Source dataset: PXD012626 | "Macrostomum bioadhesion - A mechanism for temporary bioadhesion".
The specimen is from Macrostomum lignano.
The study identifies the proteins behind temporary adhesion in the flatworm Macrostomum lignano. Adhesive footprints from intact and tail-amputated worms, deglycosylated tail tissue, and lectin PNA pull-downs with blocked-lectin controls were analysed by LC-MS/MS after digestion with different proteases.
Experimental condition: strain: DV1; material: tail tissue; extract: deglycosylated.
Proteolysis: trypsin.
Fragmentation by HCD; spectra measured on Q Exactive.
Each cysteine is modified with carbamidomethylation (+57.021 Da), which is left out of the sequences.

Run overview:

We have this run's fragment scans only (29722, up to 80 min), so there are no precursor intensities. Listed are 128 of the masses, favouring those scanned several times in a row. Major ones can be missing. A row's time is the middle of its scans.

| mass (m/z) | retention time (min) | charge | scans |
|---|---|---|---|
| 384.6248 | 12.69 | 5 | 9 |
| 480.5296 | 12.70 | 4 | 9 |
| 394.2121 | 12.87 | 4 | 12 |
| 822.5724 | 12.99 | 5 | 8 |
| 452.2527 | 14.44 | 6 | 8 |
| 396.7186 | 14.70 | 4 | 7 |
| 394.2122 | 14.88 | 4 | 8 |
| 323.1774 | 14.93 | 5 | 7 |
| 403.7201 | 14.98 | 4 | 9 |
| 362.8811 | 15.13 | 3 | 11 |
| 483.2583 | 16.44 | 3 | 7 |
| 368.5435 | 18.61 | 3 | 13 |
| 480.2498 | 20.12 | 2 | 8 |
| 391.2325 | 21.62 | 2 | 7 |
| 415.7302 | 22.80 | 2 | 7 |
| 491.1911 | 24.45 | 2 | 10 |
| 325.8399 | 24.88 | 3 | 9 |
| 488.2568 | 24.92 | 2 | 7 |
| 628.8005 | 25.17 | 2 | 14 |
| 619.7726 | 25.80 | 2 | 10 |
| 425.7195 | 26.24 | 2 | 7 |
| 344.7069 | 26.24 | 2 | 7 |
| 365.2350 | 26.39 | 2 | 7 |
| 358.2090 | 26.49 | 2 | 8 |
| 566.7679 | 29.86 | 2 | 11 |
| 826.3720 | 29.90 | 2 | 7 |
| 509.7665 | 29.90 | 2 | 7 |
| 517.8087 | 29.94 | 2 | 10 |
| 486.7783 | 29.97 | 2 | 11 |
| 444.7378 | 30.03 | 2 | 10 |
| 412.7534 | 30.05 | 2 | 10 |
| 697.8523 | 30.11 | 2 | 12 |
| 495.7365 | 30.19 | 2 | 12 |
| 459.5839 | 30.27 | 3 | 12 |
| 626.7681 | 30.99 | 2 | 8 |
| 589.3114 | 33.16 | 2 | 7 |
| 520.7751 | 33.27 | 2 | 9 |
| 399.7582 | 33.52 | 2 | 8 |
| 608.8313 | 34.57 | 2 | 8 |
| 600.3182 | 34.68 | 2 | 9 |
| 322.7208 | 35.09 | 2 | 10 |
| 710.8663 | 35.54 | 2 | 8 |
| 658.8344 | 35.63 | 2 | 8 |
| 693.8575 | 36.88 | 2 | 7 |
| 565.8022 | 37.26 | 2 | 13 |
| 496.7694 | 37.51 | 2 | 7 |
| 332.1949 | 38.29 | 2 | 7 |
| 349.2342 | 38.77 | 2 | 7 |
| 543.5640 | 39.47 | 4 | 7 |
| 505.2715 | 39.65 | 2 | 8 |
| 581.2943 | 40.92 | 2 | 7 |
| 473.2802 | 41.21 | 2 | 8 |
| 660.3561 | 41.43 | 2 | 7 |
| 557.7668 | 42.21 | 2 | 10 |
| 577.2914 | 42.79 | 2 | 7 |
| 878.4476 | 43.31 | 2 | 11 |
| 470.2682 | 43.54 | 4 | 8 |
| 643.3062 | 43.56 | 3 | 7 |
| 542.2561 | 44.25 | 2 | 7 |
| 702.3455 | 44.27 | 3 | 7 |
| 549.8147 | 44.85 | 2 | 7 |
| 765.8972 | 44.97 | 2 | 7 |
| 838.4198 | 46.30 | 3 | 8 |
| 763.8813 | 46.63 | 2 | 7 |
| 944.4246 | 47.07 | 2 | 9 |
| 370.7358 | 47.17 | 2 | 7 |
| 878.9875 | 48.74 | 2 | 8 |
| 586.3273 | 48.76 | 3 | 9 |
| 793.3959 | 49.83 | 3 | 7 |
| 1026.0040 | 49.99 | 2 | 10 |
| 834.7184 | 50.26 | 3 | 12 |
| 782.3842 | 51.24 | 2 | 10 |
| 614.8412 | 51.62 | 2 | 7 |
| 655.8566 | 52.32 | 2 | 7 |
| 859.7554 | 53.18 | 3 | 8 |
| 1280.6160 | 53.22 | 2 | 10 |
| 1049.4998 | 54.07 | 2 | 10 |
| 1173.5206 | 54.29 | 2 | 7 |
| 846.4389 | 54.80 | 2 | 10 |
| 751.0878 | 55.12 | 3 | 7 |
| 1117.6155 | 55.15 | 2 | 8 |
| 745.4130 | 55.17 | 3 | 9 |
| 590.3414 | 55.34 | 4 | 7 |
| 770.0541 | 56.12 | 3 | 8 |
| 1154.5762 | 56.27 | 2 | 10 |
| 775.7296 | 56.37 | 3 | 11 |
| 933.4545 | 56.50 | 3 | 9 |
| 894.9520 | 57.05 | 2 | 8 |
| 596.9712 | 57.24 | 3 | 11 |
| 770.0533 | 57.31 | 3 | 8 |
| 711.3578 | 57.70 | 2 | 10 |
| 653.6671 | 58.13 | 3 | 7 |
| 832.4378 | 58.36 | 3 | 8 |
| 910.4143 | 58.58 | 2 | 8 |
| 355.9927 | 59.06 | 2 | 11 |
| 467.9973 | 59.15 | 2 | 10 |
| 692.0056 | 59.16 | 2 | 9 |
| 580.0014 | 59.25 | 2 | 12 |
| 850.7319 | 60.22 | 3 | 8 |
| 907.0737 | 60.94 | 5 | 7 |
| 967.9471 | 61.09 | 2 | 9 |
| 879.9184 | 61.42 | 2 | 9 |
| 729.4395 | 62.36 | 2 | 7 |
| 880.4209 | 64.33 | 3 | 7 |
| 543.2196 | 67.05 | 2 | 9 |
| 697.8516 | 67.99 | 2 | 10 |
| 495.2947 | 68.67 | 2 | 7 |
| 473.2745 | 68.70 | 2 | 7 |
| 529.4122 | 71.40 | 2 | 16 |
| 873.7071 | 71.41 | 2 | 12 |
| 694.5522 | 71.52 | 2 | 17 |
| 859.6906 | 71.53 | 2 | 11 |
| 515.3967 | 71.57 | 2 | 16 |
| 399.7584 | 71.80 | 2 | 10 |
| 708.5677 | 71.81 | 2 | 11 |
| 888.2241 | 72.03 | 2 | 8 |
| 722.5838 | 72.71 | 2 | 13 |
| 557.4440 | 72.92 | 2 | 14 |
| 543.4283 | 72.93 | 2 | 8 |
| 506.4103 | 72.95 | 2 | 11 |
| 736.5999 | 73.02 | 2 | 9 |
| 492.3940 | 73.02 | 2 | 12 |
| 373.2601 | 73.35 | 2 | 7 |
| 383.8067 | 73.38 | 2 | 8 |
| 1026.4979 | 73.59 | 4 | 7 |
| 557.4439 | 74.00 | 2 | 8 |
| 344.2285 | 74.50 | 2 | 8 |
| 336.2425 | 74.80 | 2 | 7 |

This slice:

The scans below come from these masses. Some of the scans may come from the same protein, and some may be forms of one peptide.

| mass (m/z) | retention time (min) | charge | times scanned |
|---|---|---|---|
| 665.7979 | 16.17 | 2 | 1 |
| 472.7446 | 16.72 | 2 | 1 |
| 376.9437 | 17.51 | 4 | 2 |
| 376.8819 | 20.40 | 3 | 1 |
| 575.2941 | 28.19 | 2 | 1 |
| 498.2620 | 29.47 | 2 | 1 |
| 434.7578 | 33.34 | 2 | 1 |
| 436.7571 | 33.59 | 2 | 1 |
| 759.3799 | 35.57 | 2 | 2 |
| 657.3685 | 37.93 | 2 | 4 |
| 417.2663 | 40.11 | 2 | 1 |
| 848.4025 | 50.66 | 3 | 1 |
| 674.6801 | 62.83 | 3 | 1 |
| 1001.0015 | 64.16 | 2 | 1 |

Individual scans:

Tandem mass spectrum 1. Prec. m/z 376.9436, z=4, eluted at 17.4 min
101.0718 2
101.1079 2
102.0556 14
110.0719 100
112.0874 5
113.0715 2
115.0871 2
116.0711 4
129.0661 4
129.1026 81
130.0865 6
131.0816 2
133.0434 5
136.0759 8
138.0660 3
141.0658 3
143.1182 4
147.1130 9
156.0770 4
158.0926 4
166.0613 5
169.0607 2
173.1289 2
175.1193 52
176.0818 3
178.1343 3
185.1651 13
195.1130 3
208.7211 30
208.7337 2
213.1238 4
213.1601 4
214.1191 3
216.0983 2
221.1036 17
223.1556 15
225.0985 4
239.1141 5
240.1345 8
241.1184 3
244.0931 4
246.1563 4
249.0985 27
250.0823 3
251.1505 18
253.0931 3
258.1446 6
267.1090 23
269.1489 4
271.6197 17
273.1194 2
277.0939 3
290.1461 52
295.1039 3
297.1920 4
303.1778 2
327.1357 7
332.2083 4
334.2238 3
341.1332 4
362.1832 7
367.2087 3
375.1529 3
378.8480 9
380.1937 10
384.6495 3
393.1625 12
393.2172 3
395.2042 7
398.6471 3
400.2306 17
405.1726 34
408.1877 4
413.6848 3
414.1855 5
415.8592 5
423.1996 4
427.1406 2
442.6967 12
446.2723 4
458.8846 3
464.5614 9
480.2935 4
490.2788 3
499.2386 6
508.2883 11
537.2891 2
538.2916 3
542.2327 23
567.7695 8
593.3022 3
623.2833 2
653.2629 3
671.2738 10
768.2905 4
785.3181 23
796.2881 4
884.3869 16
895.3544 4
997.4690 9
Proposed sequence: LKEHLVNEHDDR
Reliability: confident
Source protein: TOG domain-containing protein (A0A1I8ICP4)
Ions assigned:
  175.1193 y1 +R
  290.1461 y2 +D
  405.1726 y3 +D
  542.2327 y4 +H
  271.6197 y4²⁺
  671.2738 y5 +E
  785.3181 y6 +N
  393.1625 y6²⁺
  884.3869 y7 +V
  442.6967 y7²⁺
  997.4690 y8 +L
  499.2386 y8²⁺
  567.7695 y9²⁺ +H
  378.8480 y9³⁺
  464.5614 y11³⁺ +KE
  508.2883 b4
  158.0926 y1-NH3
  273.1194 y2-NH3
  653.2629 y5-H2O
  327.1357 y5-H2O²⁺
  768.2905 y6-NH3
  384.6495 y6-NH3²⁺
  623.2833 y10-H2O²⁺
  490.2788 b4-H2O
  480.2935 a4
  185.1651 int. LV-CO
  213.1601 int. LV
  214.1191 int. VN
  216.0983 int. NE-CO
  223.1556 int. HL-CO
  225.0985 int. HD-CO
  239.1141 int. EH-CO
  240.1345 int. KE-H2O
  244.0931 int. NE
  249.0985 int. EH-H2O
  251.1505 int. HL
  253.0931 int. HD
  258.1446 int. KE
  267.1090 int. EH
  362.1832 int. EHL-H2O
  380.1937 int. EHL
  395.2042 int. KEH
  101.1079 Imm-K
  102.0556 Imm-E
  110.0719 Imm-H
  112.0874 Imm-R-NH3

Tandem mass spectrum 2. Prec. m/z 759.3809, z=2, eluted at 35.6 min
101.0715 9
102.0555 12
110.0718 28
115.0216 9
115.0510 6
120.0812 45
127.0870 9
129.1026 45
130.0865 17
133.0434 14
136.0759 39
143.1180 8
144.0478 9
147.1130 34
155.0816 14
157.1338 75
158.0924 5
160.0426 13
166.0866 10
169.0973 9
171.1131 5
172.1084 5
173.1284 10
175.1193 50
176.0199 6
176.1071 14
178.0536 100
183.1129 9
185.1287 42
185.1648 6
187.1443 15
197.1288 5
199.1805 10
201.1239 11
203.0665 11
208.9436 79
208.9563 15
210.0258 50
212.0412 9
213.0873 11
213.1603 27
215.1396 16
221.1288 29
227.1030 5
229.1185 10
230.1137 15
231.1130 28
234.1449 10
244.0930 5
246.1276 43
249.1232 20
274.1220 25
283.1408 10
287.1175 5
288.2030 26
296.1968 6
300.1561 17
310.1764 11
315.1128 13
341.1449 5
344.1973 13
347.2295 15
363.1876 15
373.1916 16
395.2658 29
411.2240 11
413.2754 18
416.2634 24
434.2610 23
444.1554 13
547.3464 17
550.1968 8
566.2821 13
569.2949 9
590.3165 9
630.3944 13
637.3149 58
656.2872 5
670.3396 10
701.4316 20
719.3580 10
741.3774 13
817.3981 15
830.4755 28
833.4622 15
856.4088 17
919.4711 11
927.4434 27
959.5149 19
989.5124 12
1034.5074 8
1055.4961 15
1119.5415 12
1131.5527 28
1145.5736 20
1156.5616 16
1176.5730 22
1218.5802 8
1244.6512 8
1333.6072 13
Proposed sequence: FTLTQAN[Deamidated]ATSATYK
Reliability: confident
Source protein: CUB domain-containing protein (BOX15_Mlig033186g1, A0A267GF93)
Ions assigned:
  147.1130 y1 +K
  310.1764 y2 +Y
  411.2240 y3 +T
  569.2949 y5 +SA
  670.3396 y6 +T
  741.3774 y7 +A
  856.4088 y8 +N[Deamidated]
  927.4434 y9 +A
  1055.4961 y10 +Q
  249.1232 b2 +FT
  129.1026 y1-H2O
  130.0865 y1-NH3
  231.1130 b2-H2O
  344.1973 b3-H2O
  221.1288 a2
  101.0715 Imm-Q
  120.0812 Imm-F
  136.0759 Imm-Y

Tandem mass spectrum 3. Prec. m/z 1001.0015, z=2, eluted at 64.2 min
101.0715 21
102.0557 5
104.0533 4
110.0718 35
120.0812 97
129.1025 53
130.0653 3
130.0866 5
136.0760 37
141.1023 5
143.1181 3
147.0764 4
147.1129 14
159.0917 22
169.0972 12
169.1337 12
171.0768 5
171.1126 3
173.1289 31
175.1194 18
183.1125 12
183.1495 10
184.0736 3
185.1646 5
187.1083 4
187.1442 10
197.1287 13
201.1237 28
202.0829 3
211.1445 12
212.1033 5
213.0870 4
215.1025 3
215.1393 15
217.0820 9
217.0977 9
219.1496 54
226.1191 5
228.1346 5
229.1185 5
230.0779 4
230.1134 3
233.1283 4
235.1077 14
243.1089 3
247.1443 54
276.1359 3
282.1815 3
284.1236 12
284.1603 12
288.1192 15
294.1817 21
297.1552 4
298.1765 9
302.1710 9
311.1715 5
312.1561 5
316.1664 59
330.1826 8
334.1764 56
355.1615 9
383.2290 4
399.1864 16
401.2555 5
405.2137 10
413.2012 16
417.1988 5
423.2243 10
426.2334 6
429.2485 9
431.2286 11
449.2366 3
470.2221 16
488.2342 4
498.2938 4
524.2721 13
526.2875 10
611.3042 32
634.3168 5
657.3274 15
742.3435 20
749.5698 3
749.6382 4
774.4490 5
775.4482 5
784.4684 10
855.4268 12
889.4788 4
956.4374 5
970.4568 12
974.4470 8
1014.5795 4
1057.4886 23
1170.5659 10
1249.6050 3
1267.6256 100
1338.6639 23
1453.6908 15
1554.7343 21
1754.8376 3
Proposed sequence: VFSLTDAPLSDLMSTEFK
Reliability: confident
Source protein: CUB domain-containing protein (BOX15_Mlig033186g1, A0A267GF93)
Ions assigned:
  147.1129 y1 +K
  294.1817 y2 +F
  423.2243 y3 +E
  524.2721 y4 +T
  611.3042 y5 +S
  742.3435 y6 +M
  855.4268 y7 +L
  970.4568 y8 +D
  1057.4886 y9 +S
  1170.5659 y10 +L
  1267.6256 y11 +P
  634.3168 y11²⁺
  1338.6639 y12 +A
  1453.6908 y13 +D
  1554.7343 y14 +T
  247.1443 b2 +VF
  334.1764 b3 +S
  129.1025 y1-H2O
  130.0866 y1-NH3
  405.2137 y3-H2O
  1249.6050 y11-H2O
  316.1664 b3-H2O
  429.2485 b4-H2O
  219.1496 a2
  141.1023 int. AP-CO
  169.0972 int. AP
  173.1289 int. SL-CO
  183.1125 int. SL-H2O
  183.1495 int. PL-CO
  187.1442 int. LT-CO
  197.1287 int. LT-H2O
  201.1237 int. SL
  211.1445 int. PL
  215.1393 int. LT
  217.0820 int. TD
  217.0977 int. FS-H2O
  229.1185 int. DL
  235.1077 int. FS
  282.1815 int. APL
  284.1236 int. DAP
  284.1603 int. SLT-H2O
  288.1192 int. TDA
  298.1765 int. PLS
  302.1710 int. SLT
  413.2012 int. PLSD
  417.1988 int. SLTD
  449.2366 int. FSLT
  526.2875 int. PLSDL
  657.3274 int. PLSDLM
  102.0557 Imm-E
  104.0533 Imm-M
  120.0812 Imm-F

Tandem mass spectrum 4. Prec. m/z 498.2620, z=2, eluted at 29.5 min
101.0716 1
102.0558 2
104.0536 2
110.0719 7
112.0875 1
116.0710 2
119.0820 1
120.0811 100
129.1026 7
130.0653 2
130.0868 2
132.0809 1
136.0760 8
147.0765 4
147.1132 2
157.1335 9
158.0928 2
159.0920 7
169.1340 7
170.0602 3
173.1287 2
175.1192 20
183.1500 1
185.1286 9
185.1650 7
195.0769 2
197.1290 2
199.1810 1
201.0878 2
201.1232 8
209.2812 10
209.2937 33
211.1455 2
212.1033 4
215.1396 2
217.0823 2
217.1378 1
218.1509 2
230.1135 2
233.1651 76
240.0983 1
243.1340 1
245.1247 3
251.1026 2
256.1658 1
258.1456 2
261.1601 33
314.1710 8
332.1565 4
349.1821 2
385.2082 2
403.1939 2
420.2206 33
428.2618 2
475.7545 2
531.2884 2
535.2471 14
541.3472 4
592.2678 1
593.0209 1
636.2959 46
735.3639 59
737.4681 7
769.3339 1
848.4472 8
Proposed sequence: FLVTDASSR
Reliability: confident
Source protein: CUB domain-containing protein (BOX15_Mlig033186g1, A0A267GF93)
Ions assigned:
  175.1192 y1 +R
  349.1821 y3 +SS
  420.2206 y4 +A
  535.2471 y5 +D
  636.2959 y6 +T
  735.3639 y7 +V
  848.4472 y8 +L
  261.1601 b2 +FL
  158.0928 y1-NH3
  245.1247 y2-NH3
  332.1565 y3-NH3
  403.1939 y4-NH3
  233.1651 a2
  173.1287 int. VT-CO
  201.1232 int. VT
  217.0823 int. TD
  112.0875 Imm-R-NH3
  120.0811 Imm-F

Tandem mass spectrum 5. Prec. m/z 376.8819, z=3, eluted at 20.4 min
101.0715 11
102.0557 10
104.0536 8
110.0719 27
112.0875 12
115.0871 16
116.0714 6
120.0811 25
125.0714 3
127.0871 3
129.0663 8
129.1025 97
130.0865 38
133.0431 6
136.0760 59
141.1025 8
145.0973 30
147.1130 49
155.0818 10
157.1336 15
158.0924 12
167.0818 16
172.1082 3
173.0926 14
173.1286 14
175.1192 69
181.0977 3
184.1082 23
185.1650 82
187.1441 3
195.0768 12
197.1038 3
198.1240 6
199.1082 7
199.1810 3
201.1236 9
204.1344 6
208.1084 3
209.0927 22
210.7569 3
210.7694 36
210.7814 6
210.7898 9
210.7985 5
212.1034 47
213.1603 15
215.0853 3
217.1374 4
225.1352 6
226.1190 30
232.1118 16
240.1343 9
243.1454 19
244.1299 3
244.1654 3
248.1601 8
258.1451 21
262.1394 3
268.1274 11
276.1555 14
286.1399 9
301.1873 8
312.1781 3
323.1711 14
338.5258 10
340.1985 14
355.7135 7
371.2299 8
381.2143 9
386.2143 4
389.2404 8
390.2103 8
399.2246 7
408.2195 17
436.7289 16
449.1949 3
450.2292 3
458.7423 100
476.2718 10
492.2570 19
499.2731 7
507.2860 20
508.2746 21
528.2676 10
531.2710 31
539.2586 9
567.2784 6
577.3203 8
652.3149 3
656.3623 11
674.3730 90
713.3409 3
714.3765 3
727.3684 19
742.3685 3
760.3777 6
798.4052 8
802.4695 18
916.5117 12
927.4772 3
Proposed sequence: LVTAGRPMQR
Reliability: leaning
Source protein: CUB domain-containing protein (BOX15_Mlig033186g1, A0A267GF93), if the peptide is right
Ions assigned:
  175.1192 y1 +R
  531.2710 y4 +PMQ
  408.2195 y7²⁺ +AGR
  458.7423 y8²⁺ +T
  508.2746 y9²⁺ +V
  213.1603 b2 +LV
  158.0924 y1-NH3
  727.3684 y6-NH3
  798.4052 y7-NH3
  450.2292 y8-NH3²⁺
  499.2731 y9-H2O²⁺
  185.1650 a2
  386.2143 int. TAGR
  101.0715 Imm-Q
  104.0536 Imm-M
  112.0875 Imm-R-NH3

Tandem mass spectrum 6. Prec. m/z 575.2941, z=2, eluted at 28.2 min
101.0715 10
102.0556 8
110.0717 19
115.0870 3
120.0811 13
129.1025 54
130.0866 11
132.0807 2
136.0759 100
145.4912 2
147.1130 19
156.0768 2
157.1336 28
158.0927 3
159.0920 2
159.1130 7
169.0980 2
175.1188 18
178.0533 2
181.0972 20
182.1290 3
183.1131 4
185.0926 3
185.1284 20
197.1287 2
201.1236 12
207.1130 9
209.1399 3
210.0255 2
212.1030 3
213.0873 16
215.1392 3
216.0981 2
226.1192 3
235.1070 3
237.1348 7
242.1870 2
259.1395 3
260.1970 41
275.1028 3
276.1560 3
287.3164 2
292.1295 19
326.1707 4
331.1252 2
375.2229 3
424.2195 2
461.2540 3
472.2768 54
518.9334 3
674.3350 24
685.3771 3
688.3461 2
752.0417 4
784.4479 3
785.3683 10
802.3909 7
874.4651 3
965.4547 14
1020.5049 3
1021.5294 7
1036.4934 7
Proposed sequence: LAYQSDPDLK
Reliability: confident
Source protein: CUB domain-containing protein (BOX15_Mlig033186g1, A0A267GF93)
Ions assigned:
  147.1130 y1 +K
  260.1970 y2 +L
  375.2229 y3 +D
  472.2768 y4 +P
  674.3350 y6 +SD
  802.3909 y7 +Q
  965.4547 y8 +Y
  1036.4934 y9 +A
  185.1284 b2 +LA
  129.1025 y1-H2O
  130.0866 y1-NH3
  242.1870 y2-H2O
  785.3683 y7-NH3
  157.1336 a2
  185.0926 int. DP-CO
  207.1130 int. AY-CO
  213.0873 int. DP
  216.0981 int. QS
  235.1070 int. AY
  292.1295 int. YQ
  326.1707 int. PDL
  331.1252 int. QSD
  101.0715 Imm-Q
  136.0759 Imm-Y

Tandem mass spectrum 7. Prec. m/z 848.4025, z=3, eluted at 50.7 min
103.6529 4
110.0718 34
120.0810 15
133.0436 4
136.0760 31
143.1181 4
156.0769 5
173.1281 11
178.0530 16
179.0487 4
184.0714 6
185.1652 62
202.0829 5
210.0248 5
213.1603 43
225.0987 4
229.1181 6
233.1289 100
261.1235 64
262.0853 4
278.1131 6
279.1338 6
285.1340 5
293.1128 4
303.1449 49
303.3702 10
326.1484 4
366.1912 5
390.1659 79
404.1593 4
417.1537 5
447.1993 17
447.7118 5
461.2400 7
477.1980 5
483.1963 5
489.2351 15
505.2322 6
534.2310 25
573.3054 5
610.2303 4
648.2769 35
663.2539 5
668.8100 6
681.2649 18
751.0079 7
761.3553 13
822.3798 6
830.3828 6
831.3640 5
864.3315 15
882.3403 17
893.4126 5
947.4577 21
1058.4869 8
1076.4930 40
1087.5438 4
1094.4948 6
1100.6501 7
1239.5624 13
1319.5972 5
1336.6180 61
Proposed sequence: no reliable match

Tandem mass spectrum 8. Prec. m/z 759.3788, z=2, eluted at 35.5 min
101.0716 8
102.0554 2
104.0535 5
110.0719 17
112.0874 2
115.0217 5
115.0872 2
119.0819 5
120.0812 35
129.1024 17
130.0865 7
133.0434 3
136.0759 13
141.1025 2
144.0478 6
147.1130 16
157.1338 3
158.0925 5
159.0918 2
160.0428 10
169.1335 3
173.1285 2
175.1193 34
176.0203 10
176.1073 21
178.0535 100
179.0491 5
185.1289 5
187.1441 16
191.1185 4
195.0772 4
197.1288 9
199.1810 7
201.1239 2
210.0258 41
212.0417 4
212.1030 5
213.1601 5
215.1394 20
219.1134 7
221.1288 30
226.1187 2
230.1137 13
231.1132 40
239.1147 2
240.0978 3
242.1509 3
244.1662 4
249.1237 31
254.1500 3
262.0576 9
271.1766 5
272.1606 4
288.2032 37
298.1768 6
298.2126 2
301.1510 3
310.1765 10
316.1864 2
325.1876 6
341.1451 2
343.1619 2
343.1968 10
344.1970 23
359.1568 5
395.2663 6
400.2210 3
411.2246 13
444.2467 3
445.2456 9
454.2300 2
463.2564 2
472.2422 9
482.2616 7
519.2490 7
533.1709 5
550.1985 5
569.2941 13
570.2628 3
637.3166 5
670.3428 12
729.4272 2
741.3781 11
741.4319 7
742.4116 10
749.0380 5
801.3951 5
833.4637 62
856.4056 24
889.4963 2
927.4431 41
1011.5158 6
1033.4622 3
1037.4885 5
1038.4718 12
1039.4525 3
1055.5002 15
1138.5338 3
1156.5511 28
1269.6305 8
Same precursor as scan 2 and at about the same time. Recurring here: scan 2's y2, y3, y5, y6, y7, y8, y9 and y10.
Proposed sequence: FTLTQAN[Deamidated]ATSATYK
Reliability: confident
Source protein: CUB domain-containing protein (BOX15_Mlig033186g1, A0A267GF93)
Ions assigned:
  147.1130 y1 +K
  310.1765 y2 +Y
  411.2246 y3 +T
  482.2616 y4 +A
  569.2941 y5 +S
  670.3428 y6 +T
  741.3781 y7 +A
  856.4056 y8 +N[Deamidated]
  927.4431 y9 +A
  1055.5002 y10 +Q
  1156.5511 y11 +T
  1269.6305 y12 +L
  249.1237 b2 +FT
  463.2564 b4 +LT
  129.1024 y1-H2O
  130.0865 y1-NH3
  1037.4885 y10-H2O
  1038.4718 y10-NH3
  519.2490 y10-H2O²⁺
  1138.5338 y11-H2O
  570.2628 y11-NH3²⁺
  231.1132 b2-H2O
  344.1970 b3-H2O
  445.2456 b4-H2O
  221.1288 a2
  298.1768 int. TLT-H2O
  301.1510 int. TQA
  316.1864 int. TLT
  325.1876 int. LTQ-H2O
  343.1968 int. LTQ
  359.1568 int. AN[Deamidated]AT
  444.2467 int. TLTQ
  101.0716 Imm-Q
  120.0812 Imm-F
  136.0759 Imm-Y

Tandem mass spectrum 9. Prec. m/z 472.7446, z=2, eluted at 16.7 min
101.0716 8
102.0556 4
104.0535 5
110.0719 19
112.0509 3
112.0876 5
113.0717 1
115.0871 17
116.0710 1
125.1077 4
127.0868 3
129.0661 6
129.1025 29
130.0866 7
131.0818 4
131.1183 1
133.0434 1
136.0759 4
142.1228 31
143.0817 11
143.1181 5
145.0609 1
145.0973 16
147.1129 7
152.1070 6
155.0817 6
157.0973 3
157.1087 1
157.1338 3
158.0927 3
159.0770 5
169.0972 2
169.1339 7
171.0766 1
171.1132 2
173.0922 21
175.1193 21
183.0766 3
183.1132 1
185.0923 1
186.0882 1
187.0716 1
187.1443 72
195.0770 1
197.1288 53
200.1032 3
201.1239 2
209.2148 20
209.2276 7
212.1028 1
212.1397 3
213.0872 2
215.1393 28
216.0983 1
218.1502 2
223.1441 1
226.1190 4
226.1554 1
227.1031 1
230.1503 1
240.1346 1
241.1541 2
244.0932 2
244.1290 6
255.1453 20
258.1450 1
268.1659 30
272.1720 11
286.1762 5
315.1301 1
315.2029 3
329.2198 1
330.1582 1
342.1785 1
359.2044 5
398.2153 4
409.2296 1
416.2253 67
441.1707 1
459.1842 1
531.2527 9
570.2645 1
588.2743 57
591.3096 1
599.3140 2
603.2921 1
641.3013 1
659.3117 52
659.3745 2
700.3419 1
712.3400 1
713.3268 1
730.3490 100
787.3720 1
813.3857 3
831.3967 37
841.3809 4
Proposed sequence: ITAAGDGSPR
Reliability: confident
Source protein: CUB domain-containing protein (BOX15_Mlig033186g1, A0A267GF93)
Ions assigned:
  175.1193 y1 +R
  272.1720 y2 +P
  359.2044 y3 +S
  416.2253 y4 +G
  531.2527 y5 +D
  588.2743 y6 +G
  659.3117 y7 +A
  330.1582 y7²⁺
  730.3490 y8 +A
  831.3967 y9 +T
  215.1393 b2 +IT
  286.1762 b3 +A
  157.1087 y1-H2O
  158.0927 y1-NH3
  255.1453 y2-NH3
  342.1785 y3-NH3
  398.2153 y4-H2O
  570.2645 y6-H2O
  641.3013 y7-H2O
  712.3400 y8-H2O
  713.3268 y8-NH3
  813.3857 y9-H2O
  197.1288 b2-H2O
  268.1659 b3-H2O
  187.1443 a2
  101.0716 int. AG-CO
  115.0871 int. AA-CO
  129.0661 int. AG
  143.0817 int. AA
  145.0609 int. GS
  145.0973 int. TA-CO
  155.0817 int. TA-H2O
  157.0973 int. SP-CO
  173.0922 int. TA
  185.0923 int. SP
  200.1032 int. AAG
  226.1190 int. TAA-H2O
  244.0932 int. AGD
  244.1290 int. TAA
  315.1301 int. AAGD
  112.0876 Imm-R-NH3

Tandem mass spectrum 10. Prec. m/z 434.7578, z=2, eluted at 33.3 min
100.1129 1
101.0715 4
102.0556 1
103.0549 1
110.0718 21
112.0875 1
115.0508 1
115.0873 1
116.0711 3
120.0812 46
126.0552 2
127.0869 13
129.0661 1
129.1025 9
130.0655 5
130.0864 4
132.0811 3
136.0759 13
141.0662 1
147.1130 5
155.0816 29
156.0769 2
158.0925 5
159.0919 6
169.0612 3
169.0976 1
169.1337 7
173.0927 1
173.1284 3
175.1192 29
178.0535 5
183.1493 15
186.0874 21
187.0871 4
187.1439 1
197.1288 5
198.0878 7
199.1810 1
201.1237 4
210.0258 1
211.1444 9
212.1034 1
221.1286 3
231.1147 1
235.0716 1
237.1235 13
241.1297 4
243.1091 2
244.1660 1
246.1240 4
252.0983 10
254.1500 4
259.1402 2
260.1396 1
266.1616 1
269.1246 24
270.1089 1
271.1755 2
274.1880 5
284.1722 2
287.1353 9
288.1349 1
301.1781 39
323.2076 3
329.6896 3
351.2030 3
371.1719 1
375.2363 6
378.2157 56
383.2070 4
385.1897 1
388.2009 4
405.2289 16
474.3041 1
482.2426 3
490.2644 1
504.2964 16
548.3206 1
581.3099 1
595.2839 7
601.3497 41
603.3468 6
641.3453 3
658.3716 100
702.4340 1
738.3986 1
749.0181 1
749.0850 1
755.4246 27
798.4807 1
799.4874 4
Proposed sequence: LPGPVMVR
Reliability: leaning
Competing matches: IPGPVMVR (doubtful)
Mass alone cannot separate the I and L versions.
Source protein: CUB domain-containing protein (BOX15_Mlig033186g1, A0A267GF93)
Ions assigned for the leading candidate:
  175.1192 y1 +R
  274.1880 y2 +V
  405.2289 y3 +M
  504.2964 y4 +V
  601.3497 y5 +P
  301.1781 y5²⁺
  658.3716 y6 +G
  329.6896 y6²⁺
  755.4246 y7 +P
  378.2157 y7²⁺
  211.1444 b2 +LP
  158.0925 y1-NH3
  388.2009 y3-NH3
  641.3453 y6-NH3
  738.3986 y7-NH3
  183.1493 a2
  127.0869 int. PG-CO
  155.0816 int. PG
  169.1337 int. PV-CO
  197.1288 int. PV
  231.1147 int. VM
  254.1500 int. GPV
  351.2030 int. PGPV
  385.1897 int. GPVM
  482.2426 int. PGPVM
  581.3099 int. PGPVMV
  112.0875 Imm-R-NH3

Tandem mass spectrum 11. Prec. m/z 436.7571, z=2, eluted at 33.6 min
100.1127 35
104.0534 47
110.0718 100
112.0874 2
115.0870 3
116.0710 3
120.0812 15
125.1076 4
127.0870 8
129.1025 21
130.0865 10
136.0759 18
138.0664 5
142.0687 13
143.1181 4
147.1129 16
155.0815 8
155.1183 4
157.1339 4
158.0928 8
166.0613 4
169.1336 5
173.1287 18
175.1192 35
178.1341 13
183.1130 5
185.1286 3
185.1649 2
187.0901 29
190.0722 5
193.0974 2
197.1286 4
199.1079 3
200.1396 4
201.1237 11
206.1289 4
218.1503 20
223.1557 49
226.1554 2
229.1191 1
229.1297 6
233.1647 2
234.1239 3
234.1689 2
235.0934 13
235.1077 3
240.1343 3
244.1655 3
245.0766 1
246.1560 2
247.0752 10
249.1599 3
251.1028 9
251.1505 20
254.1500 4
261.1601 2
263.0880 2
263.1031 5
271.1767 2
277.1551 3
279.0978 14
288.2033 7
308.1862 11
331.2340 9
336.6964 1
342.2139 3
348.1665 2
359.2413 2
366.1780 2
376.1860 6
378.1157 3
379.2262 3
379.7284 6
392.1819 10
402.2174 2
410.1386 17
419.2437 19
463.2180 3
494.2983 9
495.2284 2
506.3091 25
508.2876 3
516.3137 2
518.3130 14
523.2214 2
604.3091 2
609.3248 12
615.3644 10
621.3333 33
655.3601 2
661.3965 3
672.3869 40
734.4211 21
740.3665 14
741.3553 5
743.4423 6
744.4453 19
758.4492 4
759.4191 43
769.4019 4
Proposed sequence: LSGPVMIR
Reliability: confident
Source protein: CUB domain-containing protein (BOX15_Mlig033186g1, A0A267GF93)
Ions assigned:
  175.1192 y1 +R
  288.2033 y2 +I
  419.2437 y3 +M
  518.3130 y4 +V
  615.3644 y5 +P
  308.1862 y5²⁺
  672.3869 y6 +G
  336.6964 y6²⁺
  759.4191 y7 +S
  201.1237 b2 +LS
  158.0928 y1-NH3
  271.1767 y2-NH3
  402.2174 y3-NH3
  655.3601 y6-NH3
  183.1130 b2-H2O
  240.1343 b3-H2O
  173.1287 a2
  254.1500 int. GPV
  104.0534 Imm-M
  112.0874 Imm-R-NH3
Probable co-eluting peptide: MMDYLAK/2 at m/z 436.21, with y1 147.1129, y2 218.1503, b2 263.0880, y3 331.2340, b3 378.1157, y4 494.2983, y5 609.3248, y6 740.3665

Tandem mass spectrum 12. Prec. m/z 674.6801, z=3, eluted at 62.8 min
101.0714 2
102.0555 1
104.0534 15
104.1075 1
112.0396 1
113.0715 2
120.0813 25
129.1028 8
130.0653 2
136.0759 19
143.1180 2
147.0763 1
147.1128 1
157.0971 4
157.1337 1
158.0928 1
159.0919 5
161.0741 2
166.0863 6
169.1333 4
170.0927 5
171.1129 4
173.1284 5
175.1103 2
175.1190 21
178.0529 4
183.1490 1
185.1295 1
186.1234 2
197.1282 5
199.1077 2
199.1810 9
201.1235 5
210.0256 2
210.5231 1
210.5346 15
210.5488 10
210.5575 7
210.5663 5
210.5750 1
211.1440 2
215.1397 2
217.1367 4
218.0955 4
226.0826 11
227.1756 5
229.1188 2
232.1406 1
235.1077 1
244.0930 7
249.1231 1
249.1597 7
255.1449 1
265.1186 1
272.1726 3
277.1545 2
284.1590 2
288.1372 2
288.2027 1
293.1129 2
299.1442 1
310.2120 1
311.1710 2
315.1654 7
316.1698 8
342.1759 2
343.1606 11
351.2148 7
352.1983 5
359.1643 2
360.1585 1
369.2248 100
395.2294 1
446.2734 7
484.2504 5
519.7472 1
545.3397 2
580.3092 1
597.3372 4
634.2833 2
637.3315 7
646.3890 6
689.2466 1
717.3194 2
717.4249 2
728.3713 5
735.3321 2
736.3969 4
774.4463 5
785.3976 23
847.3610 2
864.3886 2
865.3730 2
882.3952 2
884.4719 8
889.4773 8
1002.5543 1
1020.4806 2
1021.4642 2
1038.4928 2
Proposed sequence: unidentified

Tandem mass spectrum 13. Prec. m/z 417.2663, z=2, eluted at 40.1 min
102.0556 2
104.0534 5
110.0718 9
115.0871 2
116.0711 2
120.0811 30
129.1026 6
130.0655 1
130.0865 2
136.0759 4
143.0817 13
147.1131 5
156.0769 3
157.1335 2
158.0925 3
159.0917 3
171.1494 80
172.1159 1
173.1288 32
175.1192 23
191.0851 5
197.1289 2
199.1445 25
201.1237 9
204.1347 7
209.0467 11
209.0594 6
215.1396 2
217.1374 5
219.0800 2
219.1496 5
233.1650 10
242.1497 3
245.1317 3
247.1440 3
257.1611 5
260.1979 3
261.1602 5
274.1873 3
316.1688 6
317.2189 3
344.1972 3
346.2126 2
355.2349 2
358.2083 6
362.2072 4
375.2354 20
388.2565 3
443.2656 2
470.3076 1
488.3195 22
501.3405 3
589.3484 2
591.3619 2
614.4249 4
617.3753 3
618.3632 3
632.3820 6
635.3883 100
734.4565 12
Proposed sequence: VVFLTVR
Reliability: fairly confident
Source protein: CUB domain-containing protein (BOX15_Mlig033186g1, A0A267GF93)
Ions assigned:
  175.1192 y1 +R
  274.1873 y2 +V
  375.2354 y3 +T
  488.3195 y4 +L
  635.3883 y5 +F
  734.4565 y6 +V
  199.1445 b2 +VV
  346.2126 b3 +F
  158.0925 y1-NH3
  257.1611 y2-NH3
  358.2083 y3-NH3
  470.3076 y4-H2O
  617.3753 y5-H2O
  618.3632 y5-NH3
  171.1494 a2
  173.1288 int. TV-CO
  197.1289 int. LT-H2O
  201.1237 int. TV
  215.1396 int. LT
  219.1496 int. VF-CO
  233.1650 int. FL-CO
  247.1440 int. VF
  261.1602 int. FL
  344.1972 int. FLT-H2O
  362.2072 int. FLT
  120.0811 Imm-F

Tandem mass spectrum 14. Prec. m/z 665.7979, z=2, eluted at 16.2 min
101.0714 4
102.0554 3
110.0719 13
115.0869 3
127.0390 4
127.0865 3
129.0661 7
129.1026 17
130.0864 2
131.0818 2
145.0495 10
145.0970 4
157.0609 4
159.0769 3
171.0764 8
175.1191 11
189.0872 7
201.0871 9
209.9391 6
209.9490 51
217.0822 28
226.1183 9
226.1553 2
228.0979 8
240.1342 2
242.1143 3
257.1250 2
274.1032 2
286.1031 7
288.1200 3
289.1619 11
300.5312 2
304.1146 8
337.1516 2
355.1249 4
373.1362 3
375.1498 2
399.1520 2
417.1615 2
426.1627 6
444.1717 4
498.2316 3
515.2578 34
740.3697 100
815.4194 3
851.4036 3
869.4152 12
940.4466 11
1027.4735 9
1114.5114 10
Proposed sequence: TDSSAEPQPENR
Reliability: confident
Source protein: a variant or close relative of CUB domain-containing protein (BOX15_Mlig033186g1, A0A267GF93)
Ions assigned:
  175.1191 y1 +R
  289.1619 y2 +N
  515.2578 y4 +PE
  740.3697 y6 +PQ
  869.4152 y7 +E
  940.4466 y8 +A
  1027.4735 y9 +S
  1114.5114 y10 +S
  217.0822 b2 +TD
  304.1146 b3 +S
  498.2316 y4-NH3
  851.4036 y7-H2O
  286.1031 b3-H2O
  373.1362 b4-H2O
  444.1717 b5-H2O
  189.0872 a2
  131.0818 int. SA-CO
  159.0769 int. SA
  201.0871 int. AE
  226.1183 int. PQ
  288.1200 int. SAE
  375.1498 int. SSAE
  101.0714 Imm-Q
  102.0554 Imm-E

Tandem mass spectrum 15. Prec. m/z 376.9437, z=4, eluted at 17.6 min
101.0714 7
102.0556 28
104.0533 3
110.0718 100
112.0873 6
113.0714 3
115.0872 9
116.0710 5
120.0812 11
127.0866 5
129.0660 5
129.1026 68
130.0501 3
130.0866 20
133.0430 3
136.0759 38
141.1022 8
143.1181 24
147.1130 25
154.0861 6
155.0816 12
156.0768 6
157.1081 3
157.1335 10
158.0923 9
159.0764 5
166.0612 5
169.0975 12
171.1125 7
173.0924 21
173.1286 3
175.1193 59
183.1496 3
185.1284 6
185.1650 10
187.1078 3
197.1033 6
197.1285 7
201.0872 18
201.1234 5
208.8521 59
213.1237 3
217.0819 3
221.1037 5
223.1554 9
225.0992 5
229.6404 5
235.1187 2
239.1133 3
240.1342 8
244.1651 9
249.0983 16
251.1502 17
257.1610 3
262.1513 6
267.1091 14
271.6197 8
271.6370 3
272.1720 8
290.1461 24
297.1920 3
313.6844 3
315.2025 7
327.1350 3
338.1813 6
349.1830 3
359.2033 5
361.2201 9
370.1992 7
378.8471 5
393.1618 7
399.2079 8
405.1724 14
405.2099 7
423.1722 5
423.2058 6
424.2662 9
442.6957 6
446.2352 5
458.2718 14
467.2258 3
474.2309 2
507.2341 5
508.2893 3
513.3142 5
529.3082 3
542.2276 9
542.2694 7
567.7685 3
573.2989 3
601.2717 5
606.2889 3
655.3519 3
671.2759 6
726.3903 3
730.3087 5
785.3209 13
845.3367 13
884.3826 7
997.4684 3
Same precursor as scan 1 and at about the same time. Recurring here: scan 1's y5, y6, y6²⁺, y7, y7²⁺, y8, y9²⁺ and y9³⁺.
Proposed sequence: LKEHLVNEHDDR
Reliability: confident
Source protein: TOG domain-containing protein (A0A1I8ICP4)
Ions assigned:
  175.1193 y1 +R
  290.1461 y2 +D
  405.1724 y3 +D
  542.2276 y4 +H
  271.6197 y4²⁺
  671.2759 y5 +E
  785.3209 y6 +N
  393.1618 y6²⁺
  884.3826 y7 +V
  442.6957 y7²⁺
  997.4684 y8 +L
  567.7685 y9²⁺ +H
  378.8471 y9³⁺
  508.2893 b4
  157.1081 y1-H2O
  158.0923 y1-NH3
  327.1350 y5-H2O²⁺
  102.0556 Imm-E
  110.0718 Imm-H
  112.0873 Imm-R-NH3

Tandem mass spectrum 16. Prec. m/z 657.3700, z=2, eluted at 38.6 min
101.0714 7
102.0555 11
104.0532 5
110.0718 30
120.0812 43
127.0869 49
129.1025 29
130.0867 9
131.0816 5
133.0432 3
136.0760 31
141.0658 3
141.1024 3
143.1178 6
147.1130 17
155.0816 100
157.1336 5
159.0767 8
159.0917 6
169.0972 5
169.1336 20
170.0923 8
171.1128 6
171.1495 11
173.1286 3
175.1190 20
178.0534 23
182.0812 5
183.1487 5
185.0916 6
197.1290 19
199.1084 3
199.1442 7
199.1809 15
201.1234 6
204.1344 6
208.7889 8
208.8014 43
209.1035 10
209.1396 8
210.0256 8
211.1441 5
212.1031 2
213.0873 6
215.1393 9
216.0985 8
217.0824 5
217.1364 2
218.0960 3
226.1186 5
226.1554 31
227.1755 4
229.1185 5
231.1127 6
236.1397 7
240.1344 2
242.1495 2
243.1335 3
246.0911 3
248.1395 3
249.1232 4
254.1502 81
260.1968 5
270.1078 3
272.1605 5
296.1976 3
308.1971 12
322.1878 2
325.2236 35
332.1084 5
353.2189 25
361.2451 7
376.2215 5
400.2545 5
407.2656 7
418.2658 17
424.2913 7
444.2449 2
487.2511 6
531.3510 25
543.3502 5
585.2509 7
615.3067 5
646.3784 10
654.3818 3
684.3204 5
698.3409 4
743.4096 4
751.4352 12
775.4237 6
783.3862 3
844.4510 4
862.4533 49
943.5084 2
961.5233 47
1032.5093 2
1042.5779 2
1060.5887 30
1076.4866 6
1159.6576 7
Proposed sequence: GPVVVSEDLGTIK
Reliability: confident
Source protein: CUB domain-containing protein (BOX15_Mlig033186g1, A0A267GF93)
Ions assigned:
  147.1130 y1 +K
  260.1968 y2 +I
  361.2451 y3 +T
  418.2658 y4 +G
  531.3510 y5 +L
  646.3784 y6 +D
  775.4237 y7 +E
  862.4533 y8 +S
  961.5233 y9 +V
  1060.5887 y10 +V
  1159.6576 y11 +V
  155.0816 b2 +GP
  254.1502 b3 +V
  353.2189 b4 +V
  783.3862 b8
  129.1025 y1-H2O
  130.0867 y1-NH3
  400.2545 y4-H2O
  943.5084 y9-H2O
  1042.5779 y10-H2O
  236.1397 b3-H2O
  127.0869 a2
  226.1554 a3
  325.2236 a4
  131.0816 int. GT-CO
  141.0658 int. GT-H2O
  143.1178 int. LG-CO
  159.0767 int. GT
  169.1336 int. PV-CO
  171.1128 int. LG
  171.1495 int. VV-CO
  197.1290 int. PV
  199.1442 int. VV
  201.1234 int. DL-CO
  215.1393 int. TI
  217.0824 int. SE
  229.1185 int. DL
  272.1605 int. LGT
  296.1976 int. PVV
  332.1084 int. SED
  102.0555 Imm-E

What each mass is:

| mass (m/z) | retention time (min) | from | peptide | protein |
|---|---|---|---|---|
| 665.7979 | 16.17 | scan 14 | TDSSAEPQPENR | a variant or close relative of CUB domain-containing protein (A0A267GF93) |
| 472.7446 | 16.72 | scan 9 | ITAAGDGSPR | CUB domain-containing protein (A0A267GF93) |
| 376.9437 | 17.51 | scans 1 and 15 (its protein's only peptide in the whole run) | LKEHLVNEHDDR | TOG domain-containing protein (A0A1I8ICP4) (rests on one peptide) |
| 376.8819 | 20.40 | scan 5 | LVTAGRPMQR (uncertain) | CUB domain-containing protein (A0A267GF93), if the peptide is right |
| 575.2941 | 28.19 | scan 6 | LAYQSDPDLK | CUB domain-containing protein (A0A267GF93) |
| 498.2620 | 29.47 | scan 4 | FLVTDASSR | CUB domain-containing protein (A0A267GF93) |
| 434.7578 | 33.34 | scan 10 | LPGPVMVR (I or L uncertain) | CUB domain-containing protein (A0A267GF93) |
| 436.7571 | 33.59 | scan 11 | LSGPVMIR | CUB domain-containing protein (A0A267GF93) |
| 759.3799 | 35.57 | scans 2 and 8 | FTLTQAN[Deamidated]ATSATYK | CUB domain-containing protein (A0A267GF93) |
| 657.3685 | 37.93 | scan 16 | GPVVVSEDLGTIK | CUB domain-containing protein (A0A267GF93) |
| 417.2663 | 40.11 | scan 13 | VVFLTVR | CUB domain-containing protein (A0A267GF93) |
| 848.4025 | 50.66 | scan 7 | unknown | - |
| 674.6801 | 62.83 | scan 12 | unknown | - |
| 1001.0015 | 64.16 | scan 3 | VFSLTDAPLSDLMSTEFK | CUB domain-containing protein (A0A267GF93) |

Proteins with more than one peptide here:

- Scans 2, 3, 4, 6, 8, 9, 10, 11, 13, 14 and 16: 10 peptides of CUB domain-containing protein (BOX15_Mlig033186g1, A0A267GF93) or of its close relatives. Scan 5 may belong here too.